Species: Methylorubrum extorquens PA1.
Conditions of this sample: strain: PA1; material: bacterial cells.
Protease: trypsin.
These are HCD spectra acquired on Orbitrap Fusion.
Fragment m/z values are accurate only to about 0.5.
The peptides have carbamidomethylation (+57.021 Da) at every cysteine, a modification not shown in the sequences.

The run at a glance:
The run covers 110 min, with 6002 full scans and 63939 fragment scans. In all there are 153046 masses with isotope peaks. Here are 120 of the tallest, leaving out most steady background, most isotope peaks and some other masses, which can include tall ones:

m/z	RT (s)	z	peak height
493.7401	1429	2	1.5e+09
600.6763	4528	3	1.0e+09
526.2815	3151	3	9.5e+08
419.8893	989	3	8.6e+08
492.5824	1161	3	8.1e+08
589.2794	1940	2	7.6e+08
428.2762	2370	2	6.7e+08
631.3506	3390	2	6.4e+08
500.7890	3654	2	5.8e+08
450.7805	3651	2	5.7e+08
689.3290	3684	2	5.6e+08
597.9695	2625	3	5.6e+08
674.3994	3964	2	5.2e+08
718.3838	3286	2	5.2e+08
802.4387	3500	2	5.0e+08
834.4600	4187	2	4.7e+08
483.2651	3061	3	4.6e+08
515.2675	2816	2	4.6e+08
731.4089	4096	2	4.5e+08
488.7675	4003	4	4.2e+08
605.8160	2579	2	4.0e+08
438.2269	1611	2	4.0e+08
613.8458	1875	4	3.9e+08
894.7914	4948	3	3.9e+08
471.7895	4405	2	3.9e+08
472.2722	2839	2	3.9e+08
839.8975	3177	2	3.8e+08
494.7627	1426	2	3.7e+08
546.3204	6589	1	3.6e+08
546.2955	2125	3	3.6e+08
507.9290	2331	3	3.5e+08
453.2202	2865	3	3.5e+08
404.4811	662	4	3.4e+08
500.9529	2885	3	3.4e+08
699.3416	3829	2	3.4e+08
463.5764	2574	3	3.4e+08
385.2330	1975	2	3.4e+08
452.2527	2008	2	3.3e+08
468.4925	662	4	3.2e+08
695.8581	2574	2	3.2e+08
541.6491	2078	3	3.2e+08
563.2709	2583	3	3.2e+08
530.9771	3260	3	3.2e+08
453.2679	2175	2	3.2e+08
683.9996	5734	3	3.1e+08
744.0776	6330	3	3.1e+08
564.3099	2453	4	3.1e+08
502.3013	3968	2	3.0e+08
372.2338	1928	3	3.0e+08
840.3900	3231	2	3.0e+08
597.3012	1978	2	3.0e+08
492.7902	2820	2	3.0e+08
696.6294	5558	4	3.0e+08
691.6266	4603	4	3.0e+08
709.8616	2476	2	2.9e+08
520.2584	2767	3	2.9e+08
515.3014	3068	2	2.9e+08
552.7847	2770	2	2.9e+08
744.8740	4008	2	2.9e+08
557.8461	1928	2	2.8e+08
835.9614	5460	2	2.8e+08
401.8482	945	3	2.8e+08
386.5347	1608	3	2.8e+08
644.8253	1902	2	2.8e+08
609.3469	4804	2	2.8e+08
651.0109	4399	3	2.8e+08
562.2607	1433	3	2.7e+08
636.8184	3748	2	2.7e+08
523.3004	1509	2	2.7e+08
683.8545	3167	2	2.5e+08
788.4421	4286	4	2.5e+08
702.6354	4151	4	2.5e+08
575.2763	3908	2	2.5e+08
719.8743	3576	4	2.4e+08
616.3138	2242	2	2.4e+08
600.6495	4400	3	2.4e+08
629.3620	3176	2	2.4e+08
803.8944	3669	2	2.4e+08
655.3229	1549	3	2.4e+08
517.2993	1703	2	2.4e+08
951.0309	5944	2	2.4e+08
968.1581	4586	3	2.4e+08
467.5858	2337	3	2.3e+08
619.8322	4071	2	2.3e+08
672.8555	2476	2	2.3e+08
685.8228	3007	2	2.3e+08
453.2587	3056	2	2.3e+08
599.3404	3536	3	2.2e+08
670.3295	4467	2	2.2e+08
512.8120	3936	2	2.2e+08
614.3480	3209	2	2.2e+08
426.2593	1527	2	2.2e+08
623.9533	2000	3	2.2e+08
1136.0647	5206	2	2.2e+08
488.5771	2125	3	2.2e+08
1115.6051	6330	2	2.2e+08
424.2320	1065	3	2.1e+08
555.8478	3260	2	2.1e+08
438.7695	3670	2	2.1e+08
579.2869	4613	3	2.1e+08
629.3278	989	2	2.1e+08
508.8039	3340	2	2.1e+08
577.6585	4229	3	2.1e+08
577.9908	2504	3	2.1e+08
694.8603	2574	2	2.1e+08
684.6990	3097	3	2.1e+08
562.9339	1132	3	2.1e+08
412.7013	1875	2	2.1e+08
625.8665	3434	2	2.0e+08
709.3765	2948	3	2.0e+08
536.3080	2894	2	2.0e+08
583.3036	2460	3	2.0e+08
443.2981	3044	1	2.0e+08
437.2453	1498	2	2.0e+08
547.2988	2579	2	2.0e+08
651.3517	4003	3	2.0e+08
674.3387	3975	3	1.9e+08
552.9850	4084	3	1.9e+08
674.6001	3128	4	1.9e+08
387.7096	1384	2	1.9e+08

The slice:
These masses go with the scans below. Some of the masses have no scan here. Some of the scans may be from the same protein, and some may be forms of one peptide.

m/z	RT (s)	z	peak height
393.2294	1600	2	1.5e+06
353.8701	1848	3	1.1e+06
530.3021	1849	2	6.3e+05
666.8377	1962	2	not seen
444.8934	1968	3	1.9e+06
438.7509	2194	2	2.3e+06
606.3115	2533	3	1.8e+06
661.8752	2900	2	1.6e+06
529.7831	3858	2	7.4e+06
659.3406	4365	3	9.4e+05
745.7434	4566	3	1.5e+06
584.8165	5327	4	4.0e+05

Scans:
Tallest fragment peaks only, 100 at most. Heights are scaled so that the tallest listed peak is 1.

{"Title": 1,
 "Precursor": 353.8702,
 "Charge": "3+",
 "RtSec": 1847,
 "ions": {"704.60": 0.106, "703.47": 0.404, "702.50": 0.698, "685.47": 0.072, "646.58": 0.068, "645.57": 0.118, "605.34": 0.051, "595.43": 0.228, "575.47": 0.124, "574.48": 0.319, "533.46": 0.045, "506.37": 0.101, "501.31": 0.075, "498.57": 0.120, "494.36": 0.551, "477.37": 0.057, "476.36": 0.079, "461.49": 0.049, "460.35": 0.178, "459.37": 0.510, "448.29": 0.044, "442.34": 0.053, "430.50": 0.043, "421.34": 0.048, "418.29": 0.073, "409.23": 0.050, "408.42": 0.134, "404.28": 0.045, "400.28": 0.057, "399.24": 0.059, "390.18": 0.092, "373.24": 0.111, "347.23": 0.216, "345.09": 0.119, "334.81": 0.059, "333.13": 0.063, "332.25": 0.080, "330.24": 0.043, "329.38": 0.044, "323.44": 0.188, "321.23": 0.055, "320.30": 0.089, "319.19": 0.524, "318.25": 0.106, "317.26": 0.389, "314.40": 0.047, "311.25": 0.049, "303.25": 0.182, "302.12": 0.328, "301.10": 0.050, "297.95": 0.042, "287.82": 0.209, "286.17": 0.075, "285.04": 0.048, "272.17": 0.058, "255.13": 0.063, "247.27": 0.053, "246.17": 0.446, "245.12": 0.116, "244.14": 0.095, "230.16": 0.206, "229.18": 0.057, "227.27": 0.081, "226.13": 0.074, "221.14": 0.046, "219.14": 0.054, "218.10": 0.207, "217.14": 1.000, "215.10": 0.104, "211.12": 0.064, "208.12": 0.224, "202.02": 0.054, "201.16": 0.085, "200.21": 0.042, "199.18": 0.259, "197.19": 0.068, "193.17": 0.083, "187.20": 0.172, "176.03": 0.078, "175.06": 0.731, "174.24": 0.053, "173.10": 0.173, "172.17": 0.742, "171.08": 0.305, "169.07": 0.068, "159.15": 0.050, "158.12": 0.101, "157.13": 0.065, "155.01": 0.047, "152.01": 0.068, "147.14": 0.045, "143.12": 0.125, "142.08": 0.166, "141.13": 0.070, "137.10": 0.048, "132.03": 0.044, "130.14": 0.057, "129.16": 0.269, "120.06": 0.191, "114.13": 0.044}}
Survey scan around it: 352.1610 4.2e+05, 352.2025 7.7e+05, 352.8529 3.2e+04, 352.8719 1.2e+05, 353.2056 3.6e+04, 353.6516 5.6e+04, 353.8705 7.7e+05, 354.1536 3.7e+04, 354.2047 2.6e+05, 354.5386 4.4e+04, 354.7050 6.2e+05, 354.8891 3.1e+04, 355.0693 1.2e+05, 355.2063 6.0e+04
Assigned peaks:
158.12	y1-NH3
175.06	y1
217.14	a2
245.12	b2
287.82	y5^2
303.25	y2
323.44	y6^2
408.42	y8^2
459.37	y4
460.35	y4 13C
574.48	y5
575.47	y5 13C
645.57	y6
702.50	y7
703.47	y7 13C
Suggested sequence: MIIGADGVKR
Certainty: very high
Other possibilities: none found
Protein: Ribonuclease R (rnr, A0AAX3WLK4, Methylorubrum extorquens)

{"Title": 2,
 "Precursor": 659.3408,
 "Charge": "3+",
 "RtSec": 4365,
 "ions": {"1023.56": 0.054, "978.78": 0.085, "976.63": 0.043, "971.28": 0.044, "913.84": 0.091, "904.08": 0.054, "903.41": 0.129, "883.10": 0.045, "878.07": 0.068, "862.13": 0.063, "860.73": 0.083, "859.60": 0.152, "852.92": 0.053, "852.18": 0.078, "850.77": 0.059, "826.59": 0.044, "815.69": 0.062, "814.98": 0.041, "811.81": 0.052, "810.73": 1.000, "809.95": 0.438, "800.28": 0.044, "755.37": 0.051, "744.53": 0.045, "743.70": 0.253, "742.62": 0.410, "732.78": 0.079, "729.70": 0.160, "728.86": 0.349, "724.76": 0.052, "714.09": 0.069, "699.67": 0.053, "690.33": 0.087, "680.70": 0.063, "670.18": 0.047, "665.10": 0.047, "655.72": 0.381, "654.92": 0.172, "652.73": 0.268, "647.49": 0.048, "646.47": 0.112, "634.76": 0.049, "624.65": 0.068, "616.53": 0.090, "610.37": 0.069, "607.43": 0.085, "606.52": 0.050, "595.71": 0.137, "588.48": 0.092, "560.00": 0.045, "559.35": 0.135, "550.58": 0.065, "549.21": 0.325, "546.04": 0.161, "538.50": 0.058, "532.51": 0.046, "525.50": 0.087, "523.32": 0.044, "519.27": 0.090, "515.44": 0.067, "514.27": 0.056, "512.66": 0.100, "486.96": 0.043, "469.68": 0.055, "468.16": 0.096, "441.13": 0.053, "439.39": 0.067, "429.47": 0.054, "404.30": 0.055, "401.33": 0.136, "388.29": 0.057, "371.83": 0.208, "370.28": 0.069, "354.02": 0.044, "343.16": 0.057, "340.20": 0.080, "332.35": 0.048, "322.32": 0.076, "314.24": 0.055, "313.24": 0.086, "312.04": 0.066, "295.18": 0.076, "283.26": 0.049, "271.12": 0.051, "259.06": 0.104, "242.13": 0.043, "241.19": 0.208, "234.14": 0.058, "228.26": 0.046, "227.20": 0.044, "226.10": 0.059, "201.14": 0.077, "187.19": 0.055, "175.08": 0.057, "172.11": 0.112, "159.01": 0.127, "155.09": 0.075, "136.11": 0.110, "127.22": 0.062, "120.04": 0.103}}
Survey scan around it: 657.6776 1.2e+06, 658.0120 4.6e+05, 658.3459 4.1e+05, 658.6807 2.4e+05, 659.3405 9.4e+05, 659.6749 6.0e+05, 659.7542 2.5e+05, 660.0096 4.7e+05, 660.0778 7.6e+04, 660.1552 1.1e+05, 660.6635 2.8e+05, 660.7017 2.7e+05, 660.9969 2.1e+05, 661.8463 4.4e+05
Assigned peaks:
120.04	Imm-F
136.11	Imm-Y
172.11	b2
175.08	y1
241.19	b3-H2O
259.06	b3
371.83	y6^2
401.33	y3
514.27	y4
549.21	y9^2
559.35	b10-H2O^2
606.52	y10^2
654.92	y11^2
728.86	y12^2
742.62	y6
743.70	y6 13C
809.95	y13^2
859.60	y14^2
903.41	y15^2
Suggested sequence: GNSVYFPDRVVPMLPER
Certainty: very high
Other possibilities: none found
Protein: Ribonuclease R (rnr, A0AAX3WLK4, Methylorubrum extorquens)

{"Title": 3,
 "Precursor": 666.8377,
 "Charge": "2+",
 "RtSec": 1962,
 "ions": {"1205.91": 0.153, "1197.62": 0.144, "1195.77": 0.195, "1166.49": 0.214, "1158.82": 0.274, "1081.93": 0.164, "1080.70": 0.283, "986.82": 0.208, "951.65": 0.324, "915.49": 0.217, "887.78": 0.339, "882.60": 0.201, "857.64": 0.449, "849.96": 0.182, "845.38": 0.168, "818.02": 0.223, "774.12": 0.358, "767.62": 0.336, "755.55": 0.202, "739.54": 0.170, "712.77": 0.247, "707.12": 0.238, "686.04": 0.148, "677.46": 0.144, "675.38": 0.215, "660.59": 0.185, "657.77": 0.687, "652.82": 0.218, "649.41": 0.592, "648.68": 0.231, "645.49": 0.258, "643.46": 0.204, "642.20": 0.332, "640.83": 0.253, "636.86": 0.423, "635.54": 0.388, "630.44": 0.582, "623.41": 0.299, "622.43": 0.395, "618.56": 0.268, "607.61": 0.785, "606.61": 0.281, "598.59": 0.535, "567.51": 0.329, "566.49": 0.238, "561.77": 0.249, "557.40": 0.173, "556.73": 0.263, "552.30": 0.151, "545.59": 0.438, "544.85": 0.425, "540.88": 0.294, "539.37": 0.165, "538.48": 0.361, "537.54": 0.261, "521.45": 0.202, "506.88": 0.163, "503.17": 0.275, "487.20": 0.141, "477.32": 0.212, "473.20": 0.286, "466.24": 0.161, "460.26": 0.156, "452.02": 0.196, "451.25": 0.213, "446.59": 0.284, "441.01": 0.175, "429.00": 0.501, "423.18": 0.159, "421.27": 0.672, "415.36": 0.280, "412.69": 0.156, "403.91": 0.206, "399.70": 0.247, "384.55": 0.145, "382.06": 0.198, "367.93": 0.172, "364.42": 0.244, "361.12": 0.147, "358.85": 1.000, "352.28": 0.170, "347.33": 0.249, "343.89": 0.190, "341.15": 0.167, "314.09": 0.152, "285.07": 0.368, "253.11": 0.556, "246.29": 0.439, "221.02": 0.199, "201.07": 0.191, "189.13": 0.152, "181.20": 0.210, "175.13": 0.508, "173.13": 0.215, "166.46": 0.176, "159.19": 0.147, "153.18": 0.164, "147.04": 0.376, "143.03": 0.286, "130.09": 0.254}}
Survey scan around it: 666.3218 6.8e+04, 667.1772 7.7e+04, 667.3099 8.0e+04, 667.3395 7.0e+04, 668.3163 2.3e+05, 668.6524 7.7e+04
Assigned peaks:
175.13	y1
253.11	b2
347.33	y3
382.06	b3
384.55	y7^2
441.01	y8^2
540.88	y10^2
566.49	b5
598.59	y11^2
630.44	y6
657.77	prec-H2O^2
767.62	y7
951.65	y9
1080.70	y10
1195.77	y11
Suggested sequence: HDEALHALVGDR
Certainty: very high
Other possibilities: none found
Protein: Ribonuclease R (rnr, A0AAX3WLK4, Methylorubrum extorquens)

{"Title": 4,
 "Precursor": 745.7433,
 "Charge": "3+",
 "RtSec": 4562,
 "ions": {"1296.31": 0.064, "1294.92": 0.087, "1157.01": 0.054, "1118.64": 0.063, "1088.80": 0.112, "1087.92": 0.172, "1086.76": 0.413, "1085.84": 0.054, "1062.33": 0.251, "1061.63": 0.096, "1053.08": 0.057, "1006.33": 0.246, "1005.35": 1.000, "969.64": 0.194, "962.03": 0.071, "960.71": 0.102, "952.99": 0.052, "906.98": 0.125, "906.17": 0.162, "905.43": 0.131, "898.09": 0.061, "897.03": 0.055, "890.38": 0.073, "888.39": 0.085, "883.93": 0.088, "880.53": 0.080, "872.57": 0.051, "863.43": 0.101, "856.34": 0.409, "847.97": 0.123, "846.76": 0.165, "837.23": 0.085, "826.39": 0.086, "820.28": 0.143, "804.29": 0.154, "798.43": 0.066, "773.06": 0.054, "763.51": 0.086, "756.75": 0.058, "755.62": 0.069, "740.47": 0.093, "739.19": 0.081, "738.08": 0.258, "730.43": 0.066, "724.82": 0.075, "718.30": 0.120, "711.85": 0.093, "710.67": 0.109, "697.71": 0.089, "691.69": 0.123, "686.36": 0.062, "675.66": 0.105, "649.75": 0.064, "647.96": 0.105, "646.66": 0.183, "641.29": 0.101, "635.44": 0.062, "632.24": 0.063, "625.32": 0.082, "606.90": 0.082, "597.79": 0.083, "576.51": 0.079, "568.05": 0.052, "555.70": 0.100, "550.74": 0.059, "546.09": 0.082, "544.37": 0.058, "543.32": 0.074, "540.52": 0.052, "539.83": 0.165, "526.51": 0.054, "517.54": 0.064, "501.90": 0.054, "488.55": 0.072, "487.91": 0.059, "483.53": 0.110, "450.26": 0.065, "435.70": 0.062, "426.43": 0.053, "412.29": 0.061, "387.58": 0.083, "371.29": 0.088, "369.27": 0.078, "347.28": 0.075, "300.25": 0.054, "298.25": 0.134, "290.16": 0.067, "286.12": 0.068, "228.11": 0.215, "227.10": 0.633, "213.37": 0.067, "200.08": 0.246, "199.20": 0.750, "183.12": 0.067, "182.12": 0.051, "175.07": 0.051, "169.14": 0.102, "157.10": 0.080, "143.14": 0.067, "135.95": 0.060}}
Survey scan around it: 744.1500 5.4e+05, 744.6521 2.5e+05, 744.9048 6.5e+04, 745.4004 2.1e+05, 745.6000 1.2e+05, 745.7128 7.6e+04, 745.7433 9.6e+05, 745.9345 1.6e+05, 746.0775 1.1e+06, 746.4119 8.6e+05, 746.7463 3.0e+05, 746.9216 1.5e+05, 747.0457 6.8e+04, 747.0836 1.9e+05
Assigned peaks:
157.10	y1-H2O
175.07	y1
199.20	a2
227.10	b2
298.25	b3
369.27	y3-H2O
426.43	b4
539.83	b10^2
647.96	y11^2
697.71	b13^2
820.28	y14^2
856.34	y15^2
905.43	y16^2
960.71	y17-H2O^2
969.64	y17^2
1005.35	y18^2
1061.63	y19^2
1086.76	y9
1087.92	y9 13C
1294.92	y11
Suggested sequence: ILAQVAESEHAPFINEVVLR
Certainty: very high
Other possibilities: none found
Protein: Ribonuclease R (rnr, A0AAX3WLK4, Methylorubrum extorquens)

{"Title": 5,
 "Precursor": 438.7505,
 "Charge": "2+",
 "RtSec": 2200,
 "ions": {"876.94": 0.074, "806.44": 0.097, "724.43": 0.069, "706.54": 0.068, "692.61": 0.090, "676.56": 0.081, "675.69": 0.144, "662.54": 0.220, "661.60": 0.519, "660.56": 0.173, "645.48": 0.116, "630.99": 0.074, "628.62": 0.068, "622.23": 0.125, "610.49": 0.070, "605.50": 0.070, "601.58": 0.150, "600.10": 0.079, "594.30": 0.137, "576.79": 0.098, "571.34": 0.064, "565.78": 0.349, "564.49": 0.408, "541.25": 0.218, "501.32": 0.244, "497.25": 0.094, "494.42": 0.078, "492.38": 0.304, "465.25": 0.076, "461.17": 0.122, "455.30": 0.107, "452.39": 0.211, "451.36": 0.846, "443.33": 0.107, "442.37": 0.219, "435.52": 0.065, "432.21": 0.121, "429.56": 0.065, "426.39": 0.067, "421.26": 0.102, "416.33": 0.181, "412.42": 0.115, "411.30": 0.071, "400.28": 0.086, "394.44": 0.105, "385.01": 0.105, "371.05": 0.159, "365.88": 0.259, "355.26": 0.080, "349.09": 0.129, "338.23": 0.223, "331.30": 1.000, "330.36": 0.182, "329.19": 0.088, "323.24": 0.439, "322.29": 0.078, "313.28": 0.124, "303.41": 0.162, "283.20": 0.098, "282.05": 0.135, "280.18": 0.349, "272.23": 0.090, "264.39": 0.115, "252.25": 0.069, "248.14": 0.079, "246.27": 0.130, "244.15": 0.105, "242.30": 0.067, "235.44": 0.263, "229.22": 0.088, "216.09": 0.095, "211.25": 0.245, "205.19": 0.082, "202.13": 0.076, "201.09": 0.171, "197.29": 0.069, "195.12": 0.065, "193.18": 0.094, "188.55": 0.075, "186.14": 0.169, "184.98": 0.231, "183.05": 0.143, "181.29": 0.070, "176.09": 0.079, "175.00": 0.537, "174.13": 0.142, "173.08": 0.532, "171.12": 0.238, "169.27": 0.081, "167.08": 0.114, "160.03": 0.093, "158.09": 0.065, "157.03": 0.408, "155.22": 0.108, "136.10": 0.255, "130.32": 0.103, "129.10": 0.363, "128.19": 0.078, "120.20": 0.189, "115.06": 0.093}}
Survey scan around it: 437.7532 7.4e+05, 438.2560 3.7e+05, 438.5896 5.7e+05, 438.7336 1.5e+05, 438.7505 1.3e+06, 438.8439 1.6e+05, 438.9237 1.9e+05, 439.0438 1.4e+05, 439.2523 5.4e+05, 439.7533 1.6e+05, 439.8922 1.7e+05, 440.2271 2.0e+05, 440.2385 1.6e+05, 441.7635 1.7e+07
Assigned peaks:
129.10	b2
136.10	Imm-Y
157.03	y1-H2O
175.00	y1
216.09	b3
313.28	b4
331.30	y5^2
338.23	y2
426.39	b5
451.36	y3
452.39	y3 13C
564.49	y4
661.60	y5
662.54	y5 13C
Suggested sequence: AGSPLIYR
Certainty: very high
Other possibilities: none found
Protein: Ribonuclease R (rnr, A0AAX3WLK4, Methylorubrum extorquens)

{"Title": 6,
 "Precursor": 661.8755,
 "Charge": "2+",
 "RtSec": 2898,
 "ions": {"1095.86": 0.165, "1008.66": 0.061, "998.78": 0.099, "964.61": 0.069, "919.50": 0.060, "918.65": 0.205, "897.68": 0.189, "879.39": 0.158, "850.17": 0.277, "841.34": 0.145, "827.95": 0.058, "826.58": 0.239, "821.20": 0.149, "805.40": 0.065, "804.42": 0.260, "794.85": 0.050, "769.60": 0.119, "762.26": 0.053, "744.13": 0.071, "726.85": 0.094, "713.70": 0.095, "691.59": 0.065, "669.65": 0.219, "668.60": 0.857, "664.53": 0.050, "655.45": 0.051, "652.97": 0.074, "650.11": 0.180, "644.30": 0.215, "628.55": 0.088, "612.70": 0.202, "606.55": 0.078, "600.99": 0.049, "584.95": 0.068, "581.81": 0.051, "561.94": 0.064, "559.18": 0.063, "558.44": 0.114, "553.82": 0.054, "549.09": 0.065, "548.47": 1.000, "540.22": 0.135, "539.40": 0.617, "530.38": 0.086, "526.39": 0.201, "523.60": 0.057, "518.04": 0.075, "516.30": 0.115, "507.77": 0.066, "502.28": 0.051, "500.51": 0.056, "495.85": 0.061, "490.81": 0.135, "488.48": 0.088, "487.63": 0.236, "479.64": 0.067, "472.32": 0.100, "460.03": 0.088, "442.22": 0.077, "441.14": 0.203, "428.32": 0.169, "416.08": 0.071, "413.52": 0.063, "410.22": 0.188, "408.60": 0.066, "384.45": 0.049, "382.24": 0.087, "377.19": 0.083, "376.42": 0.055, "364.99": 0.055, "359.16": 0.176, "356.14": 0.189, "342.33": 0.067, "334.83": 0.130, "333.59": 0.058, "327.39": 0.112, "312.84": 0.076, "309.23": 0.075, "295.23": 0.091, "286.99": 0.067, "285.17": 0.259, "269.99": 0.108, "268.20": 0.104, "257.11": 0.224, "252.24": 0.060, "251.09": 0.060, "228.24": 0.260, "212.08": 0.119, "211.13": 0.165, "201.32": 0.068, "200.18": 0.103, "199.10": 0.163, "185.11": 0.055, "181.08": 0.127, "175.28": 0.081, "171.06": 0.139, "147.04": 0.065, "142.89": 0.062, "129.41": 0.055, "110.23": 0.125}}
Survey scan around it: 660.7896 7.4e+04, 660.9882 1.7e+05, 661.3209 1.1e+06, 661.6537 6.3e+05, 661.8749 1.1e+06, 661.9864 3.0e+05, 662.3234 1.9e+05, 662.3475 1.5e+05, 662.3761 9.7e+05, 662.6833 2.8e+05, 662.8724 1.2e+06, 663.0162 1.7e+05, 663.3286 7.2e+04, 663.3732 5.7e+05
Assigned peaks:
175.28	y1
211.13	b2-NH3
228.24	b2
334.83	y6^2
342.33	y3-NH3
359.16	y3
472.32	y4
539.40	y11-H2O^2
548.47	y11^2
655.45	b7
668.60	y6
669.65	y6 13C
769.60	y7
826.58	y8
897.68	y9
964.61	b10
998.78	y10
1095.86	y11
Suggested sequence: INPTAGTPVLPSR
Certainty: very high
Other possibilities: none found
Protein: Ribonuclease R (rnr, A0AAX3WLK4, Methylorubrum extorquens)

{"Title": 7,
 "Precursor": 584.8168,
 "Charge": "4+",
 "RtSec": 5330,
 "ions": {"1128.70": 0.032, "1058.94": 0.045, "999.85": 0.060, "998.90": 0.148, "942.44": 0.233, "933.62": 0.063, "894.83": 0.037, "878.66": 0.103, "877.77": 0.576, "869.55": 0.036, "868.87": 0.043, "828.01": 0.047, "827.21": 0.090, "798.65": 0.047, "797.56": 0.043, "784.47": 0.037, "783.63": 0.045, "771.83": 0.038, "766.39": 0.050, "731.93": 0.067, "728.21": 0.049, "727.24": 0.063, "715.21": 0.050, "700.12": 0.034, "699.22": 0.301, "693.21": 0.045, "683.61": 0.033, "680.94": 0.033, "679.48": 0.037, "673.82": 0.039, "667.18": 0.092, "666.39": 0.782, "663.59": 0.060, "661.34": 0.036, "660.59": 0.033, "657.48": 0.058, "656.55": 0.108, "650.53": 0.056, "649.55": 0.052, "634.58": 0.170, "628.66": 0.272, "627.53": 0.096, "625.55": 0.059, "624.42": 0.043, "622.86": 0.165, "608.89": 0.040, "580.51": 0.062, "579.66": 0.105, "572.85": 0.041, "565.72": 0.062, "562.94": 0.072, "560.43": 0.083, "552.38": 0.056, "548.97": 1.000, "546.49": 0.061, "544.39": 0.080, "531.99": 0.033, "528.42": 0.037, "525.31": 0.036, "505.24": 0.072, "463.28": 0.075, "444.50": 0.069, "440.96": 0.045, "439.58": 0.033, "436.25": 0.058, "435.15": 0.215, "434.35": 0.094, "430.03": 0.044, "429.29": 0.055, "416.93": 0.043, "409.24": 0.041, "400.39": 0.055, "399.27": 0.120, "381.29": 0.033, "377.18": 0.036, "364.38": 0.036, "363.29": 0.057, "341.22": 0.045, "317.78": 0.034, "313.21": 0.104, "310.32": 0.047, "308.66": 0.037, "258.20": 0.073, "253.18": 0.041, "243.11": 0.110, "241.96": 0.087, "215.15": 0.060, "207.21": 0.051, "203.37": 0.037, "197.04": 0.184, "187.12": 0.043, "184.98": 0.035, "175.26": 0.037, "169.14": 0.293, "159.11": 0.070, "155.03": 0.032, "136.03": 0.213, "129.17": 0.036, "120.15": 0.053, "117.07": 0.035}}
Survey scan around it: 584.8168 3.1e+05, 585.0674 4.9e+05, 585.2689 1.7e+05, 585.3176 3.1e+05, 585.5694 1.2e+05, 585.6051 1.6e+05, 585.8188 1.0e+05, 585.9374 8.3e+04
Assigned peaks:
136.03	Imm-Y
175.26	y1
241.96	b3
313.21	a4
341.22	b4
399.27	y6^2
434.35	y3
435.15	y7^2 or b9^2
505.24	y4
628.66	y16^3
634.58	y5
666.39	y17^3 or b7-H2O
699.22	y18^3 or b13^2
797.56	y6
827.21	y14^2
877.77	y15^2
942.44	y16^2
998.90	y17^2
Suggested sequence: SGPVLETALRPLYAAYEAMKR
Certainty: very high
Other possibilities: none found
Protein: Ribonuclease R (rnr, A0AAX3WLK4, Methylorubrum extorquens)

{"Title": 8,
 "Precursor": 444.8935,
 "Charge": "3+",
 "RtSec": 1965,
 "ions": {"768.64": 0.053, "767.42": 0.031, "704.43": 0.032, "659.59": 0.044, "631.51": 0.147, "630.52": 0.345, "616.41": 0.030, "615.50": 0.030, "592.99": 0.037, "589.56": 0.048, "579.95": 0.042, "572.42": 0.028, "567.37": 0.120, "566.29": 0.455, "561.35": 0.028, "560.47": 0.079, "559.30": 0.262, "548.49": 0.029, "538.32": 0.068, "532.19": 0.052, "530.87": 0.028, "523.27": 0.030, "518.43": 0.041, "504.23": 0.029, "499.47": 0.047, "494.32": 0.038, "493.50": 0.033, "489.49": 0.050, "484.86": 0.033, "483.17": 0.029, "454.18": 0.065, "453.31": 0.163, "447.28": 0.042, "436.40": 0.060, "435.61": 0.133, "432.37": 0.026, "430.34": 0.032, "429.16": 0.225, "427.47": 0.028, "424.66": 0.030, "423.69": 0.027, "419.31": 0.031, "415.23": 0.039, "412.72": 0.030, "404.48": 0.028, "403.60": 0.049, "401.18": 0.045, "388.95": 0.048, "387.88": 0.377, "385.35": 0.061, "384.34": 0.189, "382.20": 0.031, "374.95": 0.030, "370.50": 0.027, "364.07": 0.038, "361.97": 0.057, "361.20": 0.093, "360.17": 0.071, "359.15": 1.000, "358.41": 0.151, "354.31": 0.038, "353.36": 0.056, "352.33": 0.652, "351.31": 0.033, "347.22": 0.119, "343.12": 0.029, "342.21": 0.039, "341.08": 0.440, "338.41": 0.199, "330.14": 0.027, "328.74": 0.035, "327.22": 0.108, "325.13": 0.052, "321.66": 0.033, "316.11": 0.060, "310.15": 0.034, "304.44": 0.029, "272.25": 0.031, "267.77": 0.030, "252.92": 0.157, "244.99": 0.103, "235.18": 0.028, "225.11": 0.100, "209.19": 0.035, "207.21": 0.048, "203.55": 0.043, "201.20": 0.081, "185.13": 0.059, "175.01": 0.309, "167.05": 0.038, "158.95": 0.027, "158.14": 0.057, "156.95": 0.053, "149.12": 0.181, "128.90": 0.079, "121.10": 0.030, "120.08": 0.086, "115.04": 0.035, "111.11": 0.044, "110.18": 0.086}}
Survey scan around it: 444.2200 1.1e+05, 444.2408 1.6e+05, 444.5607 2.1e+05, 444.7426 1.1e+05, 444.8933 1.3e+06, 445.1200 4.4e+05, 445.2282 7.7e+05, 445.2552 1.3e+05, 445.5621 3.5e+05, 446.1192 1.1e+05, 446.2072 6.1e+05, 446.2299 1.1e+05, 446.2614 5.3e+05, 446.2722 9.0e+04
Same neutral mass as scan 3, in a different charge state and at about the same time. Shared peaks include scan 3's b3, b5, y1, y3, y6, y7 and y7^2.
Assigned peaks:
110.18	Imm-H
175.01	y1
225.11	a2
252.92	b2 or b7-H2O^3
347.22	y3
352.33	b6^2
361.20	y10^3
382.20	b3
384.34	y7^2
387.88	b7^2
429.16	y4-NH3
430.34	y4-NH3 13C
453.31	b4
454.18	b4 13C
559.30	y5
560.47	y5 13C
566.29	b5
567.37	b5 13C
630.52	y6
631.51	y6 13C
767.42	y7
Suggested sequence: HDEALHALVGDR
Certainty: very high
Other possibilities: none found
Protein: Ribonuclease R (rnr, A0AAX3WLK4, Methylorubrum extorquens)

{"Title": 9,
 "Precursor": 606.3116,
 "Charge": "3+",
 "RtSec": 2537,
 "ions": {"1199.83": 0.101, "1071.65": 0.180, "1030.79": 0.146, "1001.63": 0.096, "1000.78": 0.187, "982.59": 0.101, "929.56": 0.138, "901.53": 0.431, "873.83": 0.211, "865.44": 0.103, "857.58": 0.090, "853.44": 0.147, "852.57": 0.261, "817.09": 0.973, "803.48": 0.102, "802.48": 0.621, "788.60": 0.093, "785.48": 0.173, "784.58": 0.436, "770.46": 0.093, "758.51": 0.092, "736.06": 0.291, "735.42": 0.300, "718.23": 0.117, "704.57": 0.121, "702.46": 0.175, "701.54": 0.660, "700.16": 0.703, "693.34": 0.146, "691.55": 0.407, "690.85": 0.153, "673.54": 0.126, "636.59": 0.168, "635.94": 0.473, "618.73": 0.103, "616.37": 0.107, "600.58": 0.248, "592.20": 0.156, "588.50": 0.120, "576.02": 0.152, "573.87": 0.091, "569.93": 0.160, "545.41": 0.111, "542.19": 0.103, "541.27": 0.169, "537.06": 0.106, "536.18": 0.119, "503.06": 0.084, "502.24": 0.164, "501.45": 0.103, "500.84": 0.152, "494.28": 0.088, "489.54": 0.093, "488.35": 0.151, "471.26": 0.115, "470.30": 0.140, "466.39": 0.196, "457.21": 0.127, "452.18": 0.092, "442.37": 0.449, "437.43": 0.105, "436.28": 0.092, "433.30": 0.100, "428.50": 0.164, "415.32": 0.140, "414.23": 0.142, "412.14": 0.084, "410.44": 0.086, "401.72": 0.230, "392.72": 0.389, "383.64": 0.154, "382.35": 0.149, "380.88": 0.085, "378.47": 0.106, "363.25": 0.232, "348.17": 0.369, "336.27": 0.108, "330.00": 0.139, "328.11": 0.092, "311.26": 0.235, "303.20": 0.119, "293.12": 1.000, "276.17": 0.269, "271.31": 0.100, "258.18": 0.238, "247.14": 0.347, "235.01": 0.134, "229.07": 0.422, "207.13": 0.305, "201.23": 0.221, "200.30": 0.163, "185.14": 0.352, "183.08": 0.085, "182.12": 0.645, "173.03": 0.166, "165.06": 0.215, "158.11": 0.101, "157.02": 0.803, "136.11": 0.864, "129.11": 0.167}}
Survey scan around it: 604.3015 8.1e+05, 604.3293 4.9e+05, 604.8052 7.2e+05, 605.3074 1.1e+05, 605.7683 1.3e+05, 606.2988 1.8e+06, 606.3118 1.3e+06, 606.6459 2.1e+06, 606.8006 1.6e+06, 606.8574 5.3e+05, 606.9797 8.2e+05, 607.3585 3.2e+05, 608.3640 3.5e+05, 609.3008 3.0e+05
Assigned peaks:
129.11	y1-H2O
136.11	Imm-Y
157.02	a2
185.14	b2
258.18	y2-H2O
276.17	y2
348.17	b3
488.35	y4
500.84	y9^2
501.45	b10^2
635.94	y12^2
700.16	y13^2
701.54	y6
702.46	y6 13C
735.42	y14^2
817.09	y15^2
852.57	y16^2
929.56	y8
Suggested sequence: LAYAQAQAAIDGRPDEK
Certainty: very high
Other possibilities: none found
Protein: Ribonuclease R (rnr, A0AAX3WLK4, Methylorubrum extorquens)

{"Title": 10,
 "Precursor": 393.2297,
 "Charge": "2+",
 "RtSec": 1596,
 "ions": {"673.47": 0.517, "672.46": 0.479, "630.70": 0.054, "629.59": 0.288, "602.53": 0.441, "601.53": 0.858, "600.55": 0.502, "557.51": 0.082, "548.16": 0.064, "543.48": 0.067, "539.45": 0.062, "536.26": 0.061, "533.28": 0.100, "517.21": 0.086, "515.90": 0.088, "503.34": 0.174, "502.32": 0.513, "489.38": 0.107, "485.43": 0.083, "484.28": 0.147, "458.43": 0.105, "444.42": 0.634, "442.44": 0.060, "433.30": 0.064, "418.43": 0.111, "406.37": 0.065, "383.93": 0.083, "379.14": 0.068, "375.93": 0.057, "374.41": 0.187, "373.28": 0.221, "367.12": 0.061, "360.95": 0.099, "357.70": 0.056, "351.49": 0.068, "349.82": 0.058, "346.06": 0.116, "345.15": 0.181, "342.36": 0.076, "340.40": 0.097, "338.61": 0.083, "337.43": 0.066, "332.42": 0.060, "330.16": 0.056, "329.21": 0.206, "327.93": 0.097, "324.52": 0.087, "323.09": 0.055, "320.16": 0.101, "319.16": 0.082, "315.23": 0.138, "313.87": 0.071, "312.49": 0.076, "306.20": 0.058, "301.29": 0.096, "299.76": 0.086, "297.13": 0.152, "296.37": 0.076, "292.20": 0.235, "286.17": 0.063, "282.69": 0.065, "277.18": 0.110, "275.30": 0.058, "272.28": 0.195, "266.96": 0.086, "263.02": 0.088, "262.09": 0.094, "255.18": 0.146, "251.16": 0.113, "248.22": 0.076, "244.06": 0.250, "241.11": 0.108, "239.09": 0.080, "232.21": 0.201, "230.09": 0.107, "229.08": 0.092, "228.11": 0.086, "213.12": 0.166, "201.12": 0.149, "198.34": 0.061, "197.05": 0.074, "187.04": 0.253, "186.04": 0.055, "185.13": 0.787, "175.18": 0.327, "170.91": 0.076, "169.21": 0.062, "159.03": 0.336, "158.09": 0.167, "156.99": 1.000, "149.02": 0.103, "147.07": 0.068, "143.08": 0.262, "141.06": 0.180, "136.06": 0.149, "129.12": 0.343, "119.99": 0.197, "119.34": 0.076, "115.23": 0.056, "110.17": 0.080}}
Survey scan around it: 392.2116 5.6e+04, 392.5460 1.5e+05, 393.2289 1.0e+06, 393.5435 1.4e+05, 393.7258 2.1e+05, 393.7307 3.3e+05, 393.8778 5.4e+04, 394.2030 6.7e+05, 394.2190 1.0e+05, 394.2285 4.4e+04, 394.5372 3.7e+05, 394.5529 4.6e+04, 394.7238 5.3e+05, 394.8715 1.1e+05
Assigned peaks:
175.18	y1
185.13	b2
255.18	y2-NH3
272.28	y2
373.28	y3
484.28	y4-H2O
502.32	y4
503.34	y4 13C
601.53	y5
602.53	y5 13C
672.46	y6
Suggested sequence: IAVETPR
Certainty: very high
Other possibilities: none found
Protein: Ribonuclease R (rnr, A0AAX3WLK4, Methylorubrum extorquens)

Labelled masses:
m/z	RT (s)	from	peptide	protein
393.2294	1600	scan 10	IAVETPR	rnr
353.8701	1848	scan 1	MIIGADGVKR	rnr
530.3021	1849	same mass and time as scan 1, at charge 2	MIIGADGVKR	rnr
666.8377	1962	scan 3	HDEALHALVGDR	rnr
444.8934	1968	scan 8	HDEALHALVGDR	rnr
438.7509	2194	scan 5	AGSPLIYR	rnr
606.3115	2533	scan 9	LAYAQAQAAIDGRPDEK	rnr
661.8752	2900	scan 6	INPTAGTPVLPSR	rnr
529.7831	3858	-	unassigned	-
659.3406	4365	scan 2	GNSVYFPDRVVPMLPER	rnr
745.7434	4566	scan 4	ILAQVAESEHAPFINEVVLR	rnr
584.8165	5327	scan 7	SGPVLETALRPLYAAYEAMKR	rnr

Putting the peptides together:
- Scans 1, 2, 3, 4, 5, 6, 7, 8, 9 and 10: 9 peptides of Ribonuclease R (rnr, A0AAX3WLK4, Methylorubrum extorquens). These scans cover residues 5-17, 109-115, 328-344, 365-374, 389-426, 484-491, 529-548 and 684-695 of its 788 residues.